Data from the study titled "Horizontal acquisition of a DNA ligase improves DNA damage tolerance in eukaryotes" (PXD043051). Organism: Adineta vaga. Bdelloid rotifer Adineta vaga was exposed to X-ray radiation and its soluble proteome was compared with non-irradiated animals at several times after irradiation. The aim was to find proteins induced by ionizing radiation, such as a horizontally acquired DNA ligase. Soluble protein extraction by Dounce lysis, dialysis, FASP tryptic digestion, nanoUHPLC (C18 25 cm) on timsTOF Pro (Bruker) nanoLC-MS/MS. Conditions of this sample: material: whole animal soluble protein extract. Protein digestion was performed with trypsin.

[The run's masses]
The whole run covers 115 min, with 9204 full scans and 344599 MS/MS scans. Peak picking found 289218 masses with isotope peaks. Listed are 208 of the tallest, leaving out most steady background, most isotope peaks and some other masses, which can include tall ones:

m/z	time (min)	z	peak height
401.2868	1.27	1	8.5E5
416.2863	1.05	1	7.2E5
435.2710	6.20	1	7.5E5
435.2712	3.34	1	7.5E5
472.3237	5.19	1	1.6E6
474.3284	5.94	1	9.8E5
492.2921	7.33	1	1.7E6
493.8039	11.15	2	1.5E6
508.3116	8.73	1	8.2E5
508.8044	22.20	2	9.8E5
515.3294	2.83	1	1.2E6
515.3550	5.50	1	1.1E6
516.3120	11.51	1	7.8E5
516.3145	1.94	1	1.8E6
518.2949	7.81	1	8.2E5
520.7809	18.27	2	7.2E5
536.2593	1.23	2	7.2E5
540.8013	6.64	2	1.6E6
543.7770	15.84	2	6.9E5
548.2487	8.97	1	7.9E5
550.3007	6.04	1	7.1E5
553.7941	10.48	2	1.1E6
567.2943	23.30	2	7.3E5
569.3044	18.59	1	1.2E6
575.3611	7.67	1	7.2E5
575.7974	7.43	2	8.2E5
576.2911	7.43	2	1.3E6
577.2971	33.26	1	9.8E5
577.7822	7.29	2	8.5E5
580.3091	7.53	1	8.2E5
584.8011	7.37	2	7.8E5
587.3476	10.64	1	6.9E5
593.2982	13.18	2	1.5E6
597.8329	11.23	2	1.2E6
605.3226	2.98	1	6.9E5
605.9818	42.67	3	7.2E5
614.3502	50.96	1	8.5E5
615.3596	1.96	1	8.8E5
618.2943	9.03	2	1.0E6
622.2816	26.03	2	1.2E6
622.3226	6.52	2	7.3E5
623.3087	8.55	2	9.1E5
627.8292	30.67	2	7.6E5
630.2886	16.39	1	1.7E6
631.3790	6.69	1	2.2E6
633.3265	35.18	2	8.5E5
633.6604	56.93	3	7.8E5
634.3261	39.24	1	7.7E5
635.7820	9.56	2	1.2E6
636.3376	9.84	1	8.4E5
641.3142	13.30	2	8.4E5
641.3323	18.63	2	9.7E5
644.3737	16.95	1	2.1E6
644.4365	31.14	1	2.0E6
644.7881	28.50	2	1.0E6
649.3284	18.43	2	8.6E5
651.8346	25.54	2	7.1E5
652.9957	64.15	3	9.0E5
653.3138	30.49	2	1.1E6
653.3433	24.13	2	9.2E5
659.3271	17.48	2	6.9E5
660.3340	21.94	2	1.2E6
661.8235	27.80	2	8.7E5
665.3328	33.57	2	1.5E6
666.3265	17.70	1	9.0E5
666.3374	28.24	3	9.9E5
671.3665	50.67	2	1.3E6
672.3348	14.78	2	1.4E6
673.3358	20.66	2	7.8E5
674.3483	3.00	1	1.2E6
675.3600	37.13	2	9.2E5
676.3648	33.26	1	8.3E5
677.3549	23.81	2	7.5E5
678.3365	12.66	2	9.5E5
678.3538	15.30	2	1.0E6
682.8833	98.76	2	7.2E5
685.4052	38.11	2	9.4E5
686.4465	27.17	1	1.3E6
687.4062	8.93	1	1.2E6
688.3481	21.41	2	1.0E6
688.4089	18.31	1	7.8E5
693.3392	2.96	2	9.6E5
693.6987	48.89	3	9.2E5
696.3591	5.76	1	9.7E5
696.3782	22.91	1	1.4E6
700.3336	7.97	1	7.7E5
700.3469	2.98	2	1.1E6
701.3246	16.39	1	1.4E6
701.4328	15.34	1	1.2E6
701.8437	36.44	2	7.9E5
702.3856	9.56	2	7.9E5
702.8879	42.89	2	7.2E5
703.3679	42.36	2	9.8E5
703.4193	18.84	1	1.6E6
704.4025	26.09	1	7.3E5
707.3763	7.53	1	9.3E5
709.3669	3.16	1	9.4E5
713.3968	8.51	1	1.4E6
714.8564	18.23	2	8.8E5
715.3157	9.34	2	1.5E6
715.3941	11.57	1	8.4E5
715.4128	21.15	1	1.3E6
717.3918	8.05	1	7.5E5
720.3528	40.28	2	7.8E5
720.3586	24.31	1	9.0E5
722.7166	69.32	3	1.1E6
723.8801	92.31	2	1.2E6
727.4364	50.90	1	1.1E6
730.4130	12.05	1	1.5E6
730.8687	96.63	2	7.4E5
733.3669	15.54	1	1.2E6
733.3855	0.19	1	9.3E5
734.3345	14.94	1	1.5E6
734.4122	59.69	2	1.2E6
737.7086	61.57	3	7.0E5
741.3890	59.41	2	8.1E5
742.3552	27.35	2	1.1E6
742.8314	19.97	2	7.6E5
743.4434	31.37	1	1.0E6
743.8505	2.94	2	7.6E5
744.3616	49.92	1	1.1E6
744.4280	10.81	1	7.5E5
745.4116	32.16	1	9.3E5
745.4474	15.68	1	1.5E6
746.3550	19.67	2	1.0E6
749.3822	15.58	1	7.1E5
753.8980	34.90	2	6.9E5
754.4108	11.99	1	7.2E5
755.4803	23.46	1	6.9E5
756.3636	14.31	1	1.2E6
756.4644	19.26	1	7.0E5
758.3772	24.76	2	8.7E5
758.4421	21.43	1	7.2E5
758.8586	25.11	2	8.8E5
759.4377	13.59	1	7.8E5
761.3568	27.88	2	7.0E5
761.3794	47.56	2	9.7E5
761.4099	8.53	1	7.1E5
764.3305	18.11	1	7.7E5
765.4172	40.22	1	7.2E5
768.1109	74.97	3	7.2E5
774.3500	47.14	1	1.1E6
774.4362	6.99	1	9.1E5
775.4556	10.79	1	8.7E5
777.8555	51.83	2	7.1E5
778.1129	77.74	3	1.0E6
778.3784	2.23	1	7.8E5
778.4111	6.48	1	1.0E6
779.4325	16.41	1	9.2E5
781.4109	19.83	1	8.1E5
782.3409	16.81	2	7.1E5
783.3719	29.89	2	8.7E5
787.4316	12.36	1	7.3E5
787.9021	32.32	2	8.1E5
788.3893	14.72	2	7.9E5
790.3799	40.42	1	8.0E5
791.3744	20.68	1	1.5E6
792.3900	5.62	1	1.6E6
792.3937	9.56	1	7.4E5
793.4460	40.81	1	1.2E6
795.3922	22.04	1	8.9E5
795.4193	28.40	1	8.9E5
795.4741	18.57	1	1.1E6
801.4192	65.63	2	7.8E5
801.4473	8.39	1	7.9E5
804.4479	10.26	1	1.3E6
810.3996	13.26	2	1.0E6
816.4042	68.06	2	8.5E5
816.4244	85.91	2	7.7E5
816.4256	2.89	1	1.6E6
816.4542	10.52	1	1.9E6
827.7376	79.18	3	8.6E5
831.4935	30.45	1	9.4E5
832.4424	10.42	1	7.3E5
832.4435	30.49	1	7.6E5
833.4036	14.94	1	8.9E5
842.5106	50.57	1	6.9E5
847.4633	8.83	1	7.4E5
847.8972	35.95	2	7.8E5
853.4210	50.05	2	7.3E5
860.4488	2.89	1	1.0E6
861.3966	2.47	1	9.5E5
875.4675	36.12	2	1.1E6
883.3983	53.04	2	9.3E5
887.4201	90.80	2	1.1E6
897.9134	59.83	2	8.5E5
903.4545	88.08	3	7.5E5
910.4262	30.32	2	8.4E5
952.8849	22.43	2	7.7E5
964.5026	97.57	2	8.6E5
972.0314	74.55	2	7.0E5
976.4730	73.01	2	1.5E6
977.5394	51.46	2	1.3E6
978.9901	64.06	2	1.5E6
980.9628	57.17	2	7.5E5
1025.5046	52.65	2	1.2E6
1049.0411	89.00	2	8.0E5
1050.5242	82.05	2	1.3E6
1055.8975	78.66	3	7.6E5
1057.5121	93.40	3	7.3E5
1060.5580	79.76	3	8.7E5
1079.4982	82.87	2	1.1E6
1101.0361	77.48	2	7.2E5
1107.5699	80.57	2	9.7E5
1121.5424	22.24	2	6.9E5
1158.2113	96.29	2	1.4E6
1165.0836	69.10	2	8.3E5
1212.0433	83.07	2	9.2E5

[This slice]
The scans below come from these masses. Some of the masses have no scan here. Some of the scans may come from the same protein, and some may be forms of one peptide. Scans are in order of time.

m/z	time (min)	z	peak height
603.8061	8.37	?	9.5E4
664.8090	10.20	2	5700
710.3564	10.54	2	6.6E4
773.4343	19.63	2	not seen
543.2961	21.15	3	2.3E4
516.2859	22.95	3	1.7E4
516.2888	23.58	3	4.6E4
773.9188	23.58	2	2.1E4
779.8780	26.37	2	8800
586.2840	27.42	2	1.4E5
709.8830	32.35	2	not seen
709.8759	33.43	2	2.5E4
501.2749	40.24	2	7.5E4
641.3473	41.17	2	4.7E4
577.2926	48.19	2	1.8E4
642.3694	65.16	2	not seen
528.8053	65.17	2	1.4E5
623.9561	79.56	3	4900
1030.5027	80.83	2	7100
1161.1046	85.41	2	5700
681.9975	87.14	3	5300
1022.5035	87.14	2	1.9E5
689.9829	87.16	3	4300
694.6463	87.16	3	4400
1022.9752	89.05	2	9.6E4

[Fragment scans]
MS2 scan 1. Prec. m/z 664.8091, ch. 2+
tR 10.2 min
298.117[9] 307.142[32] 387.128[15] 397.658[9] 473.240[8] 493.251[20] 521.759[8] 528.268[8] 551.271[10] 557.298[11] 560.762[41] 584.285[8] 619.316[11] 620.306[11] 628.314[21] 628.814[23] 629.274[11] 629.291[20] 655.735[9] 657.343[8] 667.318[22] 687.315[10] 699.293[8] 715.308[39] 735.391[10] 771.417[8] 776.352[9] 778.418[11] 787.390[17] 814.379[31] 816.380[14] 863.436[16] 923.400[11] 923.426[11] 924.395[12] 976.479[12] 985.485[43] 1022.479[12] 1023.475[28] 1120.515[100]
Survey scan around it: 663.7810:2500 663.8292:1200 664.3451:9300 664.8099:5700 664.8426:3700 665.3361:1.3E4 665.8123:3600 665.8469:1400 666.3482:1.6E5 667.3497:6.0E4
ID: AHPC[Carbamidomethyl]ESQLVC[Carbamidomethyl]K, probability 99%
Annotation:
- y2, 307.142
- y7, 863.436
- y8, 1023.475
- y9, 1120.515
- y9++, 560.762
- y10++, 629.291
- b5++, 298.117
- b8, 923.400
- b9, 1022.479
- internal-PC[Carbamidomethyl]ESQL, 715.308
- b8 iso1, 924.395

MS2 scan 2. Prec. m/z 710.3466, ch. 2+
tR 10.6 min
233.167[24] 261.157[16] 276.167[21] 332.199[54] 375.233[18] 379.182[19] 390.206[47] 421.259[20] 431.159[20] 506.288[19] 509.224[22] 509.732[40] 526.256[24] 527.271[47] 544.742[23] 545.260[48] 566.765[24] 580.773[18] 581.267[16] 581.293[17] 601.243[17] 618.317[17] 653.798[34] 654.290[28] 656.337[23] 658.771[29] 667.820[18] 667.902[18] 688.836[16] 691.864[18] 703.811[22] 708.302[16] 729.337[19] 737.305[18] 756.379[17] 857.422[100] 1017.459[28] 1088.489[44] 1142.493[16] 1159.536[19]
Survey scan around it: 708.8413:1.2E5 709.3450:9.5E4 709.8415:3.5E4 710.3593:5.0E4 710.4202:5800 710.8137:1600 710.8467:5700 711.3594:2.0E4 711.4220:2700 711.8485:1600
ID: LFAAC[Carbamidomethyl]TTQHNTR, probability 99%
Annotation:
- y2, 276.167
- y3, 390.206
- y4, 527.271
- y6, 756.379
- y7, 857.422
- y8, 1017.459
- y8++, 509.224
- y9, 1088.489
- y9++, 544.742
- y10, 1159.536
- y11++, 653.798
- b2, 261.157
- b3, 332.199
- y10-NH3, 1142.493
- b5-H2O, 545.260
- a2, 233.167

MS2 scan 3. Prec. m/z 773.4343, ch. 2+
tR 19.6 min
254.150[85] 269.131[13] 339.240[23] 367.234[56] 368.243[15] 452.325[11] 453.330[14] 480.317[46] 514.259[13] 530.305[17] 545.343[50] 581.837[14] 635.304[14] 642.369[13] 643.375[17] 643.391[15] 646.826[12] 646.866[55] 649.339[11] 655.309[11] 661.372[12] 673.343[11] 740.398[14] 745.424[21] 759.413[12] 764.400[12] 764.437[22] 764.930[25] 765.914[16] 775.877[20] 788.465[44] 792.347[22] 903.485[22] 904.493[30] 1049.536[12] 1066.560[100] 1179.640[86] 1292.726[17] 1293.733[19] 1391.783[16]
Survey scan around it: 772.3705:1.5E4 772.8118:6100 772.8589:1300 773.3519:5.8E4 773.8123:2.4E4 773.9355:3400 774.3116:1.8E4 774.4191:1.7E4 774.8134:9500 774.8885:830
ID: GPVIIYDKDNGVKK, probability 99%
Annotation:
- y5, 545.343
- y7, 788.465
- y8, 903.485
- y9, 1066.560
- y10, 1179.640
- y11, 1292.726
- y11++, 646.866
- y12, 1391.783
- b3, 254.150
- b4, 367.234
- b5, 480.317
- b6, 643.375
- y9-NH3, 1049.536
- b7-H2O, 740.398
- a4, 339.240
- a5, 452.325
- precursor-H2O++, 764.437
- precursor-NH3++, 764.930
- y11 iso1, 1293.733

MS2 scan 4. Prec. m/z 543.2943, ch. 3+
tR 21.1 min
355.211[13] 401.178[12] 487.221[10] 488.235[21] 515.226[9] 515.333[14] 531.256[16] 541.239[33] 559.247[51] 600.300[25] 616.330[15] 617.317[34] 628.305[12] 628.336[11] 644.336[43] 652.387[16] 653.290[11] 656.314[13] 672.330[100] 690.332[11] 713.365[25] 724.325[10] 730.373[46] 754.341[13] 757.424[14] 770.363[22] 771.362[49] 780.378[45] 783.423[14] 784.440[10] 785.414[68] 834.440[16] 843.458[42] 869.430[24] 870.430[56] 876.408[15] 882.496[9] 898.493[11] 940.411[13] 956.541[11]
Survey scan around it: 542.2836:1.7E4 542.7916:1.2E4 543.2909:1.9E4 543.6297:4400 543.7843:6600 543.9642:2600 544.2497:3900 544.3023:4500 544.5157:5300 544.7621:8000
ID: REDGTLIINKDEPK, probability 99%
Annotation:
- y4, 488.235
- y5, 616.330
- y6, 730.373
- y7, 843.458
- y8, 956.541
- b3, 401.178
- b5, 559.247
- b6, 672.330
- b7, 785.414
- b8, 898.493
- b11++, 628.336
- b5-H2O, 541.239
- a5, 531.256
- a6, 644.336
- a7, 757.424

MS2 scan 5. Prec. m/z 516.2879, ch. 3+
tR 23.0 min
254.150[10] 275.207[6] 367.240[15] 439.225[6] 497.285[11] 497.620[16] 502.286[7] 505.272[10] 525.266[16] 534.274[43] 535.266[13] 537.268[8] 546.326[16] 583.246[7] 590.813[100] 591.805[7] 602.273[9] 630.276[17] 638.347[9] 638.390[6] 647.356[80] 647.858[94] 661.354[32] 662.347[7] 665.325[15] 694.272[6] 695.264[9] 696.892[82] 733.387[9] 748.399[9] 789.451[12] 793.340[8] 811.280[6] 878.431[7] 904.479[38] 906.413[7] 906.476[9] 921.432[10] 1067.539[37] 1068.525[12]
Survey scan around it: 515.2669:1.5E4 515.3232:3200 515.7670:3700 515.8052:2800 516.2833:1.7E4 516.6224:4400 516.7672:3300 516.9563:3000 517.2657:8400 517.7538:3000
Compared with scan 3, this peptide measures about 0.99 Da heavier. Shared peaks include scan 3's b3 and b4. Moved by the same mass, divided by the ion's charge: scan 3's y5 to 546.326, y7 to 789.451, y8 to 904.479, y9 to 1067.539, y11++ to 647.356.
ID: GPVIIYDKDN[Deamidated]GVKK, probability 85%
Annotation:
- y2, 275.207
- y5, 546.326
- y6, 661.354
- y7, 789.451
- y8, 904.479
- y9, 1067.539
- y9++, 534.274
- y10++, 590.813
- y11++, 647.356
- y12++, 696.892
- y13+++, 497.285
- b3, 254.150
- b4, 367.240
- y9-H2O++, 525.266
- y11-H2O++, 638.347
- y13+++ iso1, 497.620
- y11++ iso1, 647.858

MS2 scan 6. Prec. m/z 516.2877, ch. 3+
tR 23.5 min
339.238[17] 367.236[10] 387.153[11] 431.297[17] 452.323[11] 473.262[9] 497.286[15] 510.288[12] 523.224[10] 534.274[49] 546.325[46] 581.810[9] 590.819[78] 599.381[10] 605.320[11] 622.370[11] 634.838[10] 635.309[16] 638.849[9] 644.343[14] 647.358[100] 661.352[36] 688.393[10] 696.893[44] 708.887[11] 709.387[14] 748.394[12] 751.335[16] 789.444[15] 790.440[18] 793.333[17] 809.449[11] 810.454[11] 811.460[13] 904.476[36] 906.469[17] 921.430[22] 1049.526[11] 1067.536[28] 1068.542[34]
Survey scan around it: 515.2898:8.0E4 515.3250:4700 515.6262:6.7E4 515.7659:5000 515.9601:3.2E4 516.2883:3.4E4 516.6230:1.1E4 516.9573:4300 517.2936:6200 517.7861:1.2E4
The same precursor as scan 5. Recurring here: that scan's y6, y7, y8, y9, y9++, y10++, y11++ and y12++.
ID: GPVIIYDKDN[Deamidated]GVKK, probability 98%
Annotation:
- y4, 431.297
- y5, 546.325
- y6, 661.352
- y7, 789.444
- y8, 904.476
- y9, 1067.536
- y9++, 534.274
- y10++, 590.819
- y11++, 647.358
- y12++, 696.893
- b4, 367.236
- y9-H2O, 1049.526
- y10-H2O++, 581.810
- y11-NH3++, 638.849
- a4, 339.238
- precursor-H2O+++, 510.288
- internal-DN[Deamidated]GV, 387.153
- y9 iso1, 1068.542

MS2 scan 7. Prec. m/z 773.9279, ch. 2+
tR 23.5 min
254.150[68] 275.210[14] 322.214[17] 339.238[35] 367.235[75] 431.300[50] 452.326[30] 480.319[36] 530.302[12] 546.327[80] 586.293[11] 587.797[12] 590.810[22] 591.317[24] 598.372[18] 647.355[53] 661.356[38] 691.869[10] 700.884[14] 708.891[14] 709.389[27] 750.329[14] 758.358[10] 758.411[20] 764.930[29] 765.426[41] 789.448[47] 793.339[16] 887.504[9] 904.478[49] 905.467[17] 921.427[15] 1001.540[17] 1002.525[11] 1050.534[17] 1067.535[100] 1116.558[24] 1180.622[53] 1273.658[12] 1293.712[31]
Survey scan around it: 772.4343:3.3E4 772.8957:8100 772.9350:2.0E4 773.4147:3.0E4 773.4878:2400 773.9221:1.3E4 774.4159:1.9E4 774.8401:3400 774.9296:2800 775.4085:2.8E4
Same neutral mass as scan 6, in a different charge state and at about the same time. Shared peaks include scan 6's y4, y5, y6, y7, y8, y9, y10++ and y11++.
ID: GPVIIYDKDN[Deamidated]GVKK, probability 99%
Annotation:
- y2, 275.210
- y4, 431.300
- y5, 546.327
- y6, 661.356
- y7, 789.448
- y8, 904.478
- y9, 1067.535
- y10, 1180.622
- y10++, 590.810
- y11, 1293.712
- y11++, 647.355
- b3, 254.150
- b4, 367.235
- b5, 480.319
- b7, 758.411
- b9, 1001.540
- b10, 1116.558
- b13++, 700.884
- b13-H2O++, 691.869
- a4, 339.238
- a5, 452.326
- precursor-H2O++, 764.930
- precursor-NH3++, 765.426
- y10++ iso1, 591.317

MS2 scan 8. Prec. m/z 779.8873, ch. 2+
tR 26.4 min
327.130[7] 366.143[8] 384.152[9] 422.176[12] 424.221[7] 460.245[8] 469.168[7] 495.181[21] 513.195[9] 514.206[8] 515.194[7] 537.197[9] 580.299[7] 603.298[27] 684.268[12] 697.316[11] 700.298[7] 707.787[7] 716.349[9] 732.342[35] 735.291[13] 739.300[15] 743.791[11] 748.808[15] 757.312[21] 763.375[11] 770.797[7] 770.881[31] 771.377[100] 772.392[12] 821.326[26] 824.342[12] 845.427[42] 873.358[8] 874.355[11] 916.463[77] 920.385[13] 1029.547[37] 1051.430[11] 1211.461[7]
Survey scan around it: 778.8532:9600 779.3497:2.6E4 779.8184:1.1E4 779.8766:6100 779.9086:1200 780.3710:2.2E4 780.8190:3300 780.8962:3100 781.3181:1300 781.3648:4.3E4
ID: QGNTELALEYHQR, probability 90%
Annotation:
- y4, 603.298
- y5, 732.342
- y6, 845.427
- y7, 916.463
- y8, 1029.547
- b4-NH3, 384.152
- b5-NH3, 513.195
- b7-NH3, 697.316
- precursor-H2O++, 770.881
- precursor-NH3++, 771.377
Probably co-isolated: ASSTC[Carbamidomethyl]MVHFDDC[Carbamidomethyl]K (2+, m/z 779.31): y4 537.197, y5 684.268, y6 821.326, b8 874.355, y8 1051.430, y9 1211.461

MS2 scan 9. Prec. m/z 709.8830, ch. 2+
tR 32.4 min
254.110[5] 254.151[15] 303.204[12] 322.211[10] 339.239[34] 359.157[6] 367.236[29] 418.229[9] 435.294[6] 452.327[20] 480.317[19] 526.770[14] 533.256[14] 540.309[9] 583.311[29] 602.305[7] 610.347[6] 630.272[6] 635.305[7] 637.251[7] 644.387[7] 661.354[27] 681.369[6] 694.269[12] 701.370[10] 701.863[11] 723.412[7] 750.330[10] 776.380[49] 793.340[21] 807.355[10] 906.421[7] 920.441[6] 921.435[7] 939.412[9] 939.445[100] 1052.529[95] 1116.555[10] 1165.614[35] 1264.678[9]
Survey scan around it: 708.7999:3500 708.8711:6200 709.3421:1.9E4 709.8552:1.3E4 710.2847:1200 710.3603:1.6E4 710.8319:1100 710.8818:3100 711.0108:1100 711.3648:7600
Compared with scan 7, this peptide measures about 128.09 Da lighter. Recurring here: scan 7's b3, b4, b5 and b10. Moved by the same mass: scan 7's y4 to 303.204 (y3 here), y5 to 418.229 (y4 here), y6 to 533.256 (y5 here), y7 to 661.354 (y6 here), y8 to 776.380 (y7 here).
ID: GPVIIYDKDN[Deamidated]GVK, probability 99%
Annotation:
- y3, 303.204
- y4, 418.229
- y5, 533.256
- y6, 661.354
- y7, 776.380
- y8, 939.445
- y9, 1052.529
- y9++, 526.770
- y10, 1165.614
- y10++, 583.311
- y11, 1264.678
- y12++, 681.369
- b3, 254.151
- b4, 367.236
- b5, 480.317
- b10, 1116.555
- y8-H2O, 921.435
- a4, 339.239
- a5, 452.327
- precursor-NH3++, 701.370
- internal-DKD, 359.157

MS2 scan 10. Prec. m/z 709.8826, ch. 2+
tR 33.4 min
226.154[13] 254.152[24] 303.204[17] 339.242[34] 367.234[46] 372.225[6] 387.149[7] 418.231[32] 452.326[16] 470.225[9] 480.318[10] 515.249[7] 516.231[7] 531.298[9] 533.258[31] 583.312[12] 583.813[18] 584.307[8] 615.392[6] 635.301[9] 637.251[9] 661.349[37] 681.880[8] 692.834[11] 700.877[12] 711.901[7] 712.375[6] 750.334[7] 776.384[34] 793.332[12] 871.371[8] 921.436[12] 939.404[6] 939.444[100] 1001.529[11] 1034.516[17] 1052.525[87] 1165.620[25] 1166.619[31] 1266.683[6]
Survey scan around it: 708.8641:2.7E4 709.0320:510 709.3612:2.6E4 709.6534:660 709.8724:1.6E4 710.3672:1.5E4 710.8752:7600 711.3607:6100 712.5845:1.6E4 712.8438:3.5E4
Same precursor as scan 9. Shared peaks include that scan's y4, y5, y6, y7, y8, y9, y10 and y10++.
ID: GPVIIYDKDN[Deamidated]GVK, probability 98%
Annotation:
- y3, 303.204
- y4, 418.231
- y5, 533.258
- y6, 661.349
- y7, 776.384
- y8, 939.444
- y8++, 470.225
- y9, 1052.525
- y10, 1165.620
- y10++, 583.312
- b3, 254.152
- b4, 367.234
- b5, 480.318
- b9, 1001.529
- y5-H2O, 515.249
- y5-NH3, 516.231
- y8-H2O, 921.436
- y9-H2O, 1034.516
- a3, 226.154
- a4, 339.242
- a5, 452.326
- precursor-H2O++, 700.877
- internal-DN[Deamidated]GV, 387.149
- y10 iso1, 1166.619

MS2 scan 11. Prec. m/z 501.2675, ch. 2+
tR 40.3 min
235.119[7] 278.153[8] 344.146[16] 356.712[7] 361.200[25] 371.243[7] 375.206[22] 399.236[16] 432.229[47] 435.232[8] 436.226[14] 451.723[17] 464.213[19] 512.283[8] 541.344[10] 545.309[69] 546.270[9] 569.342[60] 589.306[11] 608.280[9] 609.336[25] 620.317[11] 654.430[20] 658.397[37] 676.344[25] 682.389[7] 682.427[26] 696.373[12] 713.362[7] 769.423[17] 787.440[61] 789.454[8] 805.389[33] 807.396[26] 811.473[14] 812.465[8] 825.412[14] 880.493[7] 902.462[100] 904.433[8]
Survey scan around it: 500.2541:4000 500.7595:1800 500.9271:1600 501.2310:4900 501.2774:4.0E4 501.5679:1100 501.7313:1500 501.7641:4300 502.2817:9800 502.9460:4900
ID: VDEILGPMK, probability 90%
Annotation:
- y2, 278.153
- y3, 375.206
- y4, 432.229
- y5, 545.309
- y6, 658.397
- y7, 787.440
- y8, 902.462
- b3, 344.146
- y7-H2O, 769.423

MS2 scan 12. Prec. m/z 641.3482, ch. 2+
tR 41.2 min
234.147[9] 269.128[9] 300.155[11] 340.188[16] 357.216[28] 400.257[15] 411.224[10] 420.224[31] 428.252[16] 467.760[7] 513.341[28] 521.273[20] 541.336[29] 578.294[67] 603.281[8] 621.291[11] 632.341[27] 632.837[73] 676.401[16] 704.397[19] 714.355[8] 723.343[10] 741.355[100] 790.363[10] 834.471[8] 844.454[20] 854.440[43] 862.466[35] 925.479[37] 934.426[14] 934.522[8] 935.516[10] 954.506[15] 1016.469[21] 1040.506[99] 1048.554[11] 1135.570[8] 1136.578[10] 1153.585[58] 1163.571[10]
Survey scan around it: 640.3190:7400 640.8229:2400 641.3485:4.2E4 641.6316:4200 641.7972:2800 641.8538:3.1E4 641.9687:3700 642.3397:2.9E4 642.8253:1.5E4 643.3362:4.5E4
ID: KLDALYGTWSK, probability 99%
Annotation:
- y2, 234.147
- y3, 420.224
- y4, 521.273
- y5, 578.294
- y6, 741.355
- y7, 854.440
- y8, 925.479
- y9, 1040.506
- y10, 1153.585
- b3, 357.216
- b4, 428.252
- b5, 541.336
- b6, 704.397
- b8, 862.466
- b9, 1048.554
- b10, 1135.570
- y6-H2O, 723.343
- y10-NH3, 1136.578
- b3-NH3, 340.188
- b4-NH3, 411.224
- b8-H2O, 844.454
- a4, 400.257
- a5, 513.341
- a6, 676.401
- a8, 834.471
- precursor-H2O++, 632.341
- precursor-NH3++, 632.837
- internal-LDA, 300.155

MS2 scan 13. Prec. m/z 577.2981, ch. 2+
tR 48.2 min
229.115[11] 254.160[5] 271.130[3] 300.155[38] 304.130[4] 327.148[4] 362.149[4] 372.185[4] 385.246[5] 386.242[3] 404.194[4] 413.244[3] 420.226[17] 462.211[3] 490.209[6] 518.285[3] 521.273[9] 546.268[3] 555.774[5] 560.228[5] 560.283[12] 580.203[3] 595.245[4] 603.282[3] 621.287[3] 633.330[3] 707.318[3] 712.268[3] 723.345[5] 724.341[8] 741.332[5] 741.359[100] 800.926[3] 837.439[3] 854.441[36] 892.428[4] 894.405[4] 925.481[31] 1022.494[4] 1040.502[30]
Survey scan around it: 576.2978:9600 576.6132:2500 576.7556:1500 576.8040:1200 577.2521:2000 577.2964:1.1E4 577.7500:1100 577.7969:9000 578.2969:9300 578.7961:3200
Against scan 12, the neutral mass is about 128.10 Da lighter. Recurring here: that scan's y3, y4, y6, y7, y8 and y9. Shifted by that mass: that scan's b3 to 229.115 (b2 here), b4 to 300.155 (b3 here), b5 to 413.244 (b4 here).
ID: LDALYGTWSK, probability 99%
Annotation:
- y3, 420.226
- y4, 521.273
- y6, 741.359
- y7, 854.441
- y8, 925.481
- y9, 1040.502
- b2, 229.115
- b3, 300.155
- b4, 413.244
- b6, 633.330
- y5-H2O, 560.283
- y6-H2O, 723.345
- y6-NH3, 724.341
- y9-H2O, 1022.494
- a4, 385.246

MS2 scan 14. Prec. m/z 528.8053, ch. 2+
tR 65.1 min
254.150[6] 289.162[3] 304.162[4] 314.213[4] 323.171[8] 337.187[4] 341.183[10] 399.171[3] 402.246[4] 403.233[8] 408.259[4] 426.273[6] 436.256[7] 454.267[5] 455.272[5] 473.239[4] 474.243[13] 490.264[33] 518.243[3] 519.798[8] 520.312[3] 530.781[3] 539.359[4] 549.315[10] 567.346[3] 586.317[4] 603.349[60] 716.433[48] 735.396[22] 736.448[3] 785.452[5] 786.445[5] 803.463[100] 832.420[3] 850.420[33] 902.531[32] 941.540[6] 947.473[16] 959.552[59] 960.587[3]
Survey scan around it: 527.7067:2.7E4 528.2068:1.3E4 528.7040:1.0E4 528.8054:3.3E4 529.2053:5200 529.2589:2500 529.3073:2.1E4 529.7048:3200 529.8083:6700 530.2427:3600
ID: PGVSLLSVER, probability 99%
Annotation:
- y2, 304.162
- y3, 403.233
- y4, 490.264
- y5, 603.349
- y6, 716.433
- y7, 803.463
- y8, 902.531
- y9, 959.552
- b3, 254.150
- b4, 341.183
- b5, 454.267
- b6, 567.346
- y4-NH3, 473.239
- y5-NH3, 586.317
- y7-H2O, 785.452
- y7-NH3, 786.445
- y9-H2O, 941.540
- b4-H2O, 323.171
- b5-H2O, 436.256
- a5, 426.273
- a6, 539.359
- precursor-H2O++, 519.798

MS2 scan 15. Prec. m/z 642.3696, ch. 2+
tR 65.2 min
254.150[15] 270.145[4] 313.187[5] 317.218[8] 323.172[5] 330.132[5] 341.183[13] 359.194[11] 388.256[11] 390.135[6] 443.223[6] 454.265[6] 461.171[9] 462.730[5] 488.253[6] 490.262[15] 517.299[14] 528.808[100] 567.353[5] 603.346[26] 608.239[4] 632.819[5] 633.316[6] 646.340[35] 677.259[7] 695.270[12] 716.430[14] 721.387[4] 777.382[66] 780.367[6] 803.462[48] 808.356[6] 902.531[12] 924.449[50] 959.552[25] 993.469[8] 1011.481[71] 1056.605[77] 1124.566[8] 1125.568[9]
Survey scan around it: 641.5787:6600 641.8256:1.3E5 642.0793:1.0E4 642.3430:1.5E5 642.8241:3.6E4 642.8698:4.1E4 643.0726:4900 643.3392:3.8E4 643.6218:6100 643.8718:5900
Compared with scan 14, the neutral mass is about 227.13 Da heavier. Recurring here: that scan's y4, y5, y6, y7, y8 and y9.
ID: NIPGVSLLSVER, probability 99%
Annotation:
- y4, 490.262
- y5, 603.346
- y6, 716.430
- y7, 803.462
- y8, 902.531
- y9, 959.552
- y10, 1056.605
- y10++, 528.808
- internal-PGV, 254.150
- internal-PGVS, 341.183
- internal-PGVSL, 454.265
- internal-PGVSLL, 567.353

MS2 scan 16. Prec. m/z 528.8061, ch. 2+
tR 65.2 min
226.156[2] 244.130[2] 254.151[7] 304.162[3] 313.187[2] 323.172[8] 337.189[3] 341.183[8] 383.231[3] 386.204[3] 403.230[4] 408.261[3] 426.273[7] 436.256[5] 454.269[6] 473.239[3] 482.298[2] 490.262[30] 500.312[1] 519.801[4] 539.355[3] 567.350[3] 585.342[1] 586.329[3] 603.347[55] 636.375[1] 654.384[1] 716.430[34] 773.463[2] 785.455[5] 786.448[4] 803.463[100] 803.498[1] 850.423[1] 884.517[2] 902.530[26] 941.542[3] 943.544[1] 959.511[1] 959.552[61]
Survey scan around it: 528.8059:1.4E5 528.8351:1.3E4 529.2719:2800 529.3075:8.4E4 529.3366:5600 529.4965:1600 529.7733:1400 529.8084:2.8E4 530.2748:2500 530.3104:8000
Same precursor as scan 14 and at about the same time. The peaks in common include that scan's y2, y3, y4, y5, y6, y7, y8 and y9.
ID: PGVSLLSVER, probability 99%
Annotation:
- y2, 304.162
- y3, 403.230
- y4, 490.262
- y5, 603.347
- y6, 716.430
- y7, 803.463
- y8, 902.530
- y9, 959.552
- b3, 254.151
- b4, 341.183
- b5, 454.269
- b6, 567.350
- b7, 654.384
- y3-NH3, 386.204
- y4-NH3, 473.239
- y5-H2O, 585.342
- y7-H2O, 785.455
- y8-H2O, 884.517
- y9-H2O, 941.542
- b4-H2O, 323.172
- b5-H2O, 436.256
- b7-H2O, 636.375
- a3, 226.156
- a4, 313.187
- a5, 426.273
- a6, 539.355
- precursor-H2O++, 519.801
- internal-GVS, 244.130

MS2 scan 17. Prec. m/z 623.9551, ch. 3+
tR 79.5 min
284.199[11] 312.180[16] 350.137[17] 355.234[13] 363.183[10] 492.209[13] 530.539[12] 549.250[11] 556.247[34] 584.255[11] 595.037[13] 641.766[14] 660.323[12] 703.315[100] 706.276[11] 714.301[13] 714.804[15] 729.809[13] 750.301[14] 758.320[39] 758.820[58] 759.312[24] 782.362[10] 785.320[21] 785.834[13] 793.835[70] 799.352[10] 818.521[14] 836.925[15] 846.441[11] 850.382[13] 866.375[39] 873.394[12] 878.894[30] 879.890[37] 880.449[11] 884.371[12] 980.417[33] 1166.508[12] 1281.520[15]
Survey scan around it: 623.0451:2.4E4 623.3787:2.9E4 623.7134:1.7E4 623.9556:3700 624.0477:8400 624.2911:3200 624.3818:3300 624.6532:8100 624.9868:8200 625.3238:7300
ID: IGLASFDWNYFDEHR, probability 99%
Annotation:
- y2, 312.180
- y4, 556.247
- y5, 703.315
- y6, 866.375
- y7, 980.417
- y8, 1166.508
- y9, 1281.520
- y10++, 714.804
- y11++, 758.320
- y12++, 793.835
- y13++, 850.382
- y14++, 878.894
- b3, 284.199
- b4, 355.234
- y10-NH3++, 706.276
- y12-NH3++, 785.320
- internal-SFD, 350.137
- y11++ iso1, 758.820

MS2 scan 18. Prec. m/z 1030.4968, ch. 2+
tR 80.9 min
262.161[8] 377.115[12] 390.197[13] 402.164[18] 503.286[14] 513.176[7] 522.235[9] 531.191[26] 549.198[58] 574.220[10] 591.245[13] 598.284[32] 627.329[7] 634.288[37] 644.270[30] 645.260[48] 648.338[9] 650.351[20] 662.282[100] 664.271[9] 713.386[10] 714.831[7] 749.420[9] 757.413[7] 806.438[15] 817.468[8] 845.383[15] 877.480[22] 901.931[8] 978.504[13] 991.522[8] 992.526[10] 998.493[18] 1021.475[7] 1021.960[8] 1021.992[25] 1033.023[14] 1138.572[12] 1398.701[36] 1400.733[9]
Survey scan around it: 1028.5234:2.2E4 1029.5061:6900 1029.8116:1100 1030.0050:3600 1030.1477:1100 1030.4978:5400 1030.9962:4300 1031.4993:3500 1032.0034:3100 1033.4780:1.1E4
ID: ATNDM[Oxidation]IPYFNAGVFLENK, probability 99%
Annotation:
- y3, 390.197
- y4, 503.286
- y5, 650.351
- y6, 749.420
- y7, 806.438
- y8, 877.480
- y9, 991.522
- y12, 1398.701
- b4, 402.164
- b5, 549.198
- b6, 662.282
- b5-H2O, 531.191
- b6-CH4SO, 598.284
- b6-H2O, 644.270
- b6-NH3, 645.260
- a6, 634.288
- precursor-CH4SO++, 998.493
- precursor-H2O++, 1021.475
- precursor-NH3++, 1021.992
- internal-NDM[Oxidation], 377.115
- internal-PYFN, 522.235
- y9 iso1, 992.526

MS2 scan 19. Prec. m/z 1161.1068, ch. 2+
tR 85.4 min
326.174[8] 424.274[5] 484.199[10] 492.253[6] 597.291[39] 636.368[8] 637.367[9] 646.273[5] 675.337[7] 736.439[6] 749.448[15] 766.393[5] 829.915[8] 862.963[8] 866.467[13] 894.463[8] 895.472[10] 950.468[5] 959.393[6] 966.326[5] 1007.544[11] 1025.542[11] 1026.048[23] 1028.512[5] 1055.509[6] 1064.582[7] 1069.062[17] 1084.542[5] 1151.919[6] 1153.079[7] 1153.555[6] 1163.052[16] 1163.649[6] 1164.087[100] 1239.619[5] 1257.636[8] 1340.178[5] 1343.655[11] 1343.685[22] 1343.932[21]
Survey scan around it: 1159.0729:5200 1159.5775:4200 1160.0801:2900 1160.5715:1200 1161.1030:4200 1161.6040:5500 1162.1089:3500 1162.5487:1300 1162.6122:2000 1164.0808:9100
ID: SPSPDLPSIISYSNNIGGVYLK, probability 90%
Annotation:
- y6, 636.368
- y7, 749.448
- y10, 1064.582
- y16++, 862.963
- y19++, 1025.542
- y20++, 1069.062
- b5, 484.199
- b6, 597.291
- b9, 894.463
- b10, 1007.544
- b12, 1257.636
- b12-H2O, 1239.619
- y19++ iso1, 1026.048

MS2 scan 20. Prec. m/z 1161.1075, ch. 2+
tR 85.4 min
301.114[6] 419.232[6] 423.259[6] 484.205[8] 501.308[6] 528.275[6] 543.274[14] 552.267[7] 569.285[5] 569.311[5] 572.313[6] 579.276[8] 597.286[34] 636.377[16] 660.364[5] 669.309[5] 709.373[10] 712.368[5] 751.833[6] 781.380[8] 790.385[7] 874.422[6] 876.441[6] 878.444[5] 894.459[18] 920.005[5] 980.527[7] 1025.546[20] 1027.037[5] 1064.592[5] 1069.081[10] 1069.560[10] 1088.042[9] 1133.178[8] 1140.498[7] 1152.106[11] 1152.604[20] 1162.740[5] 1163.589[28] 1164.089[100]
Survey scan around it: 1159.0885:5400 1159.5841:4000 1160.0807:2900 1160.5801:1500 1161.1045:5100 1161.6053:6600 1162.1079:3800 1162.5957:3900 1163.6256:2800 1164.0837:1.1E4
Same precursor as scan 19 and at about the same time. Recurring here: scan 19's b5, b6, b9, y6, y10, y19++ and y20++.
ID: SPSPDLPSIISYSNNIGGVYLK, probability 90%
Annotation:
- y3, 423.259
- y6, 636.377
- y10, 1064.592
- y19++, 1025.546
- y20++, 1069.081
- b5, 484.205
- b6, 597.286
- b8, 781.380
- b9, 894.459
- b6-H2O, 579.276
- b9-H2O, 876.441
- precursor-H2O++, 1152.106
- precursor-NH3++, 1152.604

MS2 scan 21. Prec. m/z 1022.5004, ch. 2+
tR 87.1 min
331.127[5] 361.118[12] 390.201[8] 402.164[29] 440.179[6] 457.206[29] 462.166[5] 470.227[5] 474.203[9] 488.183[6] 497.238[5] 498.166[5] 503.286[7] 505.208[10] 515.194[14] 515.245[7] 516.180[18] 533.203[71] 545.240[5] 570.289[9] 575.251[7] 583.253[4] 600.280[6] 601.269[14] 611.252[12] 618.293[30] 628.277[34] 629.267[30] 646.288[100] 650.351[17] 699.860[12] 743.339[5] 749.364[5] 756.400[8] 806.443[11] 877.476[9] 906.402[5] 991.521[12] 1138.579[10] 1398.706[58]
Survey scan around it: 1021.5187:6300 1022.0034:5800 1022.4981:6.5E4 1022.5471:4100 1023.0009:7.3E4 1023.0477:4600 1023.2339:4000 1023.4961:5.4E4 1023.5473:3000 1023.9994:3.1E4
Compared with scan 18, the neutral mass is about 15.99 Da lighter. The peaks in common include scan 18's b4, y3, y4, y5, y7, y8, y9 and y12. Moved by the same mass: that scan's b5 to 533.203, b6 to 646.288.
ID: ATNDMIPYFNAGVFLENK, probability 99%
Annotation:
- y3, 390.201
- y4, 503.286
- y5, 650.351
- y7, 806.443
- y8, 877.476
- y9, 991.521
- y10, 1138.579
- y12, 1398.706
- y12++, 699.860
- y13++, 756.400
- b4, 402.164
- b5, 533.203
- b6, 646.288
- b7, 743.339
- b8, 906.402
- b5-H2O, 515.194
- b5-NH3, 516.180
- b6-H2O, 628.277
- b6-NH3, 629.267
- a5, 505.208
- a6, 618.293
- internal-TND, 331.127
- internal-NDM, 361.118
- internal-TNDM, 462.166
- internal-NDMI, 474.203

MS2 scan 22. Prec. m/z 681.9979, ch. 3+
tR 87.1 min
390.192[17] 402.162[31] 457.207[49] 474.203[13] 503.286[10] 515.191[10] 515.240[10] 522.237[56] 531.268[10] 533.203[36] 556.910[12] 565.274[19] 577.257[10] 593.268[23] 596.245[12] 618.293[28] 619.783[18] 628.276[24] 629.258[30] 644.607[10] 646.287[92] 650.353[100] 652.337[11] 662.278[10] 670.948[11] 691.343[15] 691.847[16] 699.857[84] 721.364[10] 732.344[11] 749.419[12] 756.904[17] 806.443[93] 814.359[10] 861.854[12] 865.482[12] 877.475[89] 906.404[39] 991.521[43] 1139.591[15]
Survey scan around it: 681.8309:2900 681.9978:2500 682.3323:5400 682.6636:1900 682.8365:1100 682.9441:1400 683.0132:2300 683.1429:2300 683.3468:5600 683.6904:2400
Same neutral mass as scan 21, in a different charge state and at about the same time. Shared peaks include scan 21's b6, b8, y4, y5, y7, y8, y9 and y12++.
ID: ATNDMIPYFNAGVFLENK, probability 99%
Annotation:
- y4, 503.286
- y5, 650.353
- y6, 749.419
- y7, 806.443
- y8, 877.475
- y9, 991.521
- y12++, 699.857
- b4, 402.162
- b5, 533.203
- b6, 646.287
- b8, 906.404
- y12-NH3++, 691.343
- b5-H2O, 515.191
- b6-H2O, 628.276
- b6-NH3, 629.258
- a6, 618.293
- internal-NDMI, 474.203
- internal-PYFN, 522.237
- internal-PYFNA, 593.268
- y12-NH3++ iso1, 691.847

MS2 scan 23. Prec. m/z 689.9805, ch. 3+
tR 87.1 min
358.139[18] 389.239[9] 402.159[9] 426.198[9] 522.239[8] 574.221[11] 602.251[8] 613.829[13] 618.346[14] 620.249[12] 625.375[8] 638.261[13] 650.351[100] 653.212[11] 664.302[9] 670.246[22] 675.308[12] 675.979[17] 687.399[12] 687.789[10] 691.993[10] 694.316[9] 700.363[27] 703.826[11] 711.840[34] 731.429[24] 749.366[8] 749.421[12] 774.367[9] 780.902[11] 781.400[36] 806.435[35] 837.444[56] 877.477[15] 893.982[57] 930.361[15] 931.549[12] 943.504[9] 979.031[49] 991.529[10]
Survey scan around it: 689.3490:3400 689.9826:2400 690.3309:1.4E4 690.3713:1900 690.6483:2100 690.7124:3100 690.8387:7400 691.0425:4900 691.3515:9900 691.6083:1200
ID: ATNDMIPYFNAGVFLENK and an aluminium ion in place of three protons (+23.958 Da), position not fixed by the fragments, probability 40%
Annotation:
- y5, 650.351
- y6, 749.421
- y7, 806.435
- y8, 877.477
- y9, 991.529
- b6, 670.246
- b8, 930.361
- b6-NH3, 653.212
- internal-PYFN, 522.239

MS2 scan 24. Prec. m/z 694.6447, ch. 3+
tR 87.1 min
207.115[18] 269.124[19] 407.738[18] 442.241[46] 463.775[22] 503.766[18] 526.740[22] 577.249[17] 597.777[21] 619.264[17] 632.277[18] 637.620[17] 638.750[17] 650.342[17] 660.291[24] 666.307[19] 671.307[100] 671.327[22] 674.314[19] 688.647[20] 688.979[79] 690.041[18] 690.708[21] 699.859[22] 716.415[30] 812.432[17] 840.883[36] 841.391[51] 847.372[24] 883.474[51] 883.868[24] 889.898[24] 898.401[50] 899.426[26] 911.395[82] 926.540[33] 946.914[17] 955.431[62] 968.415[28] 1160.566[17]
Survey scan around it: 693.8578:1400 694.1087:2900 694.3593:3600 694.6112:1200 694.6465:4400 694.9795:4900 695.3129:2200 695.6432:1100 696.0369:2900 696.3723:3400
ID: ATNDMIPYFNAGVFLENK with a calcium ion in place of two protons (+37.947 Da) (unlocalised), probability 30%
Annotation:
- y5, 650.342
- y12++, 699.859
- y15++, 898.401
- y16++, 955.431
- y15-NH3++, 889.898
- y16-NH3++, 946.914
- b3-H2O, 269.124
- precursor-H2O+++, 688.647
- precursor-NH3+++, 688.979

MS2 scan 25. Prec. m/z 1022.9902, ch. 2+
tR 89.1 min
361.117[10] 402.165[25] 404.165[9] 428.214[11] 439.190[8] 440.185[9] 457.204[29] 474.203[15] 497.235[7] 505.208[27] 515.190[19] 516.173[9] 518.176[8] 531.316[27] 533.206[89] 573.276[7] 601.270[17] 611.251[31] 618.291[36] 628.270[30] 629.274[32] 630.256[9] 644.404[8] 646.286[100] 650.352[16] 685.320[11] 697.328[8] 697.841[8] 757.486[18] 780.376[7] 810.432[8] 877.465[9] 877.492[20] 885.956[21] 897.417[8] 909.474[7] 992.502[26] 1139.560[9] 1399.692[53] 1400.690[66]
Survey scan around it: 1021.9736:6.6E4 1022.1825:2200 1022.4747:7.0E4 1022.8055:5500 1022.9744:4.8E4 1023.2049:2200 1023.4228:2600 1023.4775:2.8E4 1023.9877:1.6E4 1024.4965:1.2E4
Relative to scan 21, the neutral mass is about 0.98 Da heavier. Shared peaks include that scan's b4, b5, b6, y5 and y8. Moved by the same mass: that scan's y9 to 992.502, y10 to 1139.560, y12 to 1399.692.
ID: ATNDMIPYFN[Deamidated]AGVFLENK, probability 90%
Annotation:
- y5, 650.352
- y8, 877.465
- y9, 992.502
- y10, 1139.560
- y12, 1399.692
- b4, 402.165
- b5, 533.206
- b6, 646.286
- b5-H2O, 515.190
- b5-NH3, 516.173
- b6-H2O, 628.270
- a5, 505.208
- a6, 618.291
- internal-NDM, 361.117
- internal-NDMI, 474.203
- y12 iso1, 1400.690

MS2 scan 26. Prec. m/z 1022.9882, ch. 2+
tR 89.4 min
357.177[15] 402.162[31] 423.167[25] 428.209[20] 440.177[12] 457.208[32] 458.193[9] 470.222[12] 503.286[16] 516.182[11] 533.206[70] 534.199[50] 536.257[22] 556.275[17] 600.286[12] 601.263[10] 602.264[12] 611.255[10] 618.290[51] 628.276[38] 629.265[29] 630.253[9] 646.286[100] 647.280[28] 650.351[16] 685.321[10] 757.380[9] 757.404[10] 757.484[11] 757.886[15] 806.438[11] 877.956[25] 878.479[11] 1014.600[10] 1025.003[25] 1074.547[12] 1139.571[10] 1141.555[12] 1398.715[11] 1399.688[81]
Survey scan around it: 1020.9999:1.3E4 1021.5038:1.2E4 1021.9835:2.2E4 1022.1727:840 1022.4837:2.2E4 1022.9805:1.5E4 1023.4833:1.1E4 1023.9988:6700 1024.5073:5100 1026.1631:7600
Same precursor as scan 25 and at about the same time. Recurring here: scan 25's b4, b5, b6, y5, y10 and y12.
ID: ATNDMIPYFN[Deamidated]AGVFLENK, probability 85%
Annotation:
- y4, 503.286
- y5, 650.351
- y7, 806.438
- y10, 1139.571
- y12, 1399.688
- b4, 402.162
- b5, 533.206
- b6, 646.286
- b6-H2O, 628.276
- b6-NH3, 629.265
- a6, 618.290
- internal-LEN, 357.177
- internal-DMIP, 457.208

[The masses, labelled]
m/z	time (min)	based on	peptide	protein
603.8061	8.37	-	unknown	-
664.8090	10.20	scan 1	AHPC[Carbamidomethyl]ESQLVC[Carbamidomethyl]K	H/ACA ribonucleoprotein complex subunit (A0A813ZAS4)
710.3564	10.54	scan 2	LFAAC[Carbamidomethyl]TTQHNTR	WD repeat protein mio zinc-ribbon like domain-containing protein (A0A815LW49)
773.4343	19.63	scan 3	GPVIIYDKDNGVKK	Large ribosomal subunit protein uL4 C-terminal domain-containing protein (A0A816GQN3)
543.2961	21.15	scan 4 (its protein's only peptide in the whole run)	REDGTLIINKDEPK	CBF1-interacting co-repressor CIR N-terminal domain-containing protein (A0A815MTS8) (rests on one peptide)
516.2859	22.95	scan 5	GPVIIYDKDN[Deamidated]GVKK	Large ribosomal subunit protein uL4 C-terminal domain-containing protein (A0A816GQN3)
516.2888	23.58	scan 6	GPVIIYDKDN[Deamidated]GVKK	Large ribosomal subunit protein uL4 C-terminal domain-containing protein (A0A816GQN3)
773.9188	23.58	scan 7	GPVIIYDKDN[Deamidated]GVKK	Large ribosomal subunit protein uL4 C-terminal domain-containing protein (A0A816GQN3)
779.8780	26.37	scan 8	QGNTELALEYHQR	Uncharacterized protein (A0A814PPR2)
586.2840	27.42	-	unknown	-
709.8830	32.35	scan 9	GPVIIYDKDN[Deamidated]GVK	Large ribosomal subunit protein uL4 C-terminal domain-containing protein (A0A816GQN3)
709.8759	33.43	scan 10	GPVIIYDKDN[Deamidated]GVK	Large ribosomal subunit protein uL4 C-terminal domain-containing protein (A0A816GQN3)
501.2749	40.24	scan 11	VDEILGPMK	H/ACA ribonucleoprotein complex subunit (A0A813ZAS4)
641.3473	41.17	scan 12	KLDALYGTWSK	Large ribosomal subunit protein uL4 C-terminal domain-containing protein (A0A816GQN3)
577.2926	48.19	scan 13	LDALYGTWSK	Large ribosomal subunit protein uL4 C-terminal domain-containing protein (A0A816GQN3)
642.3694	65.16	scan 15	NIPGVSLLSVER	Large ribosomal subunit protein uL4 C-terminal domain-containing protein (A0A816GQN3)
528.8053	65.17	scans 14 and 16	PGVSLLSVER	Large ribosomal subunit protein uL4 C-terminal domain-containing protein (A0A816GQN3)
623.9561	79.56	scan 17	IGLASFDWNYFDEHR	WD repeat protein mio zinc-ribbon like domain-containing protein (A0A815LW49)
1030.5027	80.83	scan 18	ATNDM[Oxidation]IPYFNAGVFLENK	H/ACA ribonucleoprotein complex subunit (A0A813ZAS4)
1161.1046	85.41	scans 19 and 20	SPSPDLPSIISYSNNIGGVYLK	Uncharacterized protein (A0A814PPR2)
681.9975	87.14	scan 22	ATNDMIPYFNAGVFLENK	H/ACA ribonucleoprotein complex subunit (A0A813ZAS4)
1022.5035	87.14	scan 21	ATNDMIPYFNAGVFLENK	H/ACA ribonucleoprotein complex subunit (A0A813ZAS4)
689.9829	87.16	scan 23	ATNDMIPYFNAGVFLENK with an aluminium ion in place of three protons (+23.958 Da); the site is not settled (only a guess)	H/ACA ribonucleoprotein complex subunit (A0A813ZAS4), if the peptide is right
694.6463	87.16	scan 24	ATNDMIPYFNAGVFLENK with a calcium ion in place of two protons (+37.947 Da) (unlocalised) (only a guess)	H/ACA ribonucleoprotein complex subunit (A0A813ZAS4), if the peptide is right
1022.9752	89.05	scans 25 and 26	ATNDMIPYFN[Deamidated]AGVFLENK	H/ACA ribonucleoprotein complex subunit (A0A813ZAS4)

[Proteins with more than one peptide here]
- Scans 1, 11, 18, 21, 22, 25 and 26: 3 peptides of H/ACA ribonucleoprotein complex subunit (EDS130_LOCUS17628, A0A813ZAS4, Adineta ricciae). These scans cover residues 64-92 and 98-106 of its 212 residues. Scans 23 and 24 may belong here too.
- Scans 2 and 17: 2 peptides of WD repeat protein mio zinc-ribbon like domain-containing protein (XAT740_LOCUS34537, A0A815LW49, Adineta ricciae). These scans cover residues 208-219 and 335-349 of its 923 residues.
- Scans 3, 5, 6, 7, 9, 10, 12, 13, 14, 15 and 16: 6 peptides of Large ribosomal subunit protein uL4 C-terminal domain-containing protein (XAT740_LOCUS59915, A0A816GQN3, Adineta ricciae). These scans cover residues 163-176, 180-191 and 216-226 of its 366 residues.
- Scans 8, 19 and 20: 2 peptides of Uncharacterized protein (EDS130_LOCUS20398, A0A814PPR2, Adineta ricciae). These scans cover residues 384-396 and 404-425 of its 560 residues.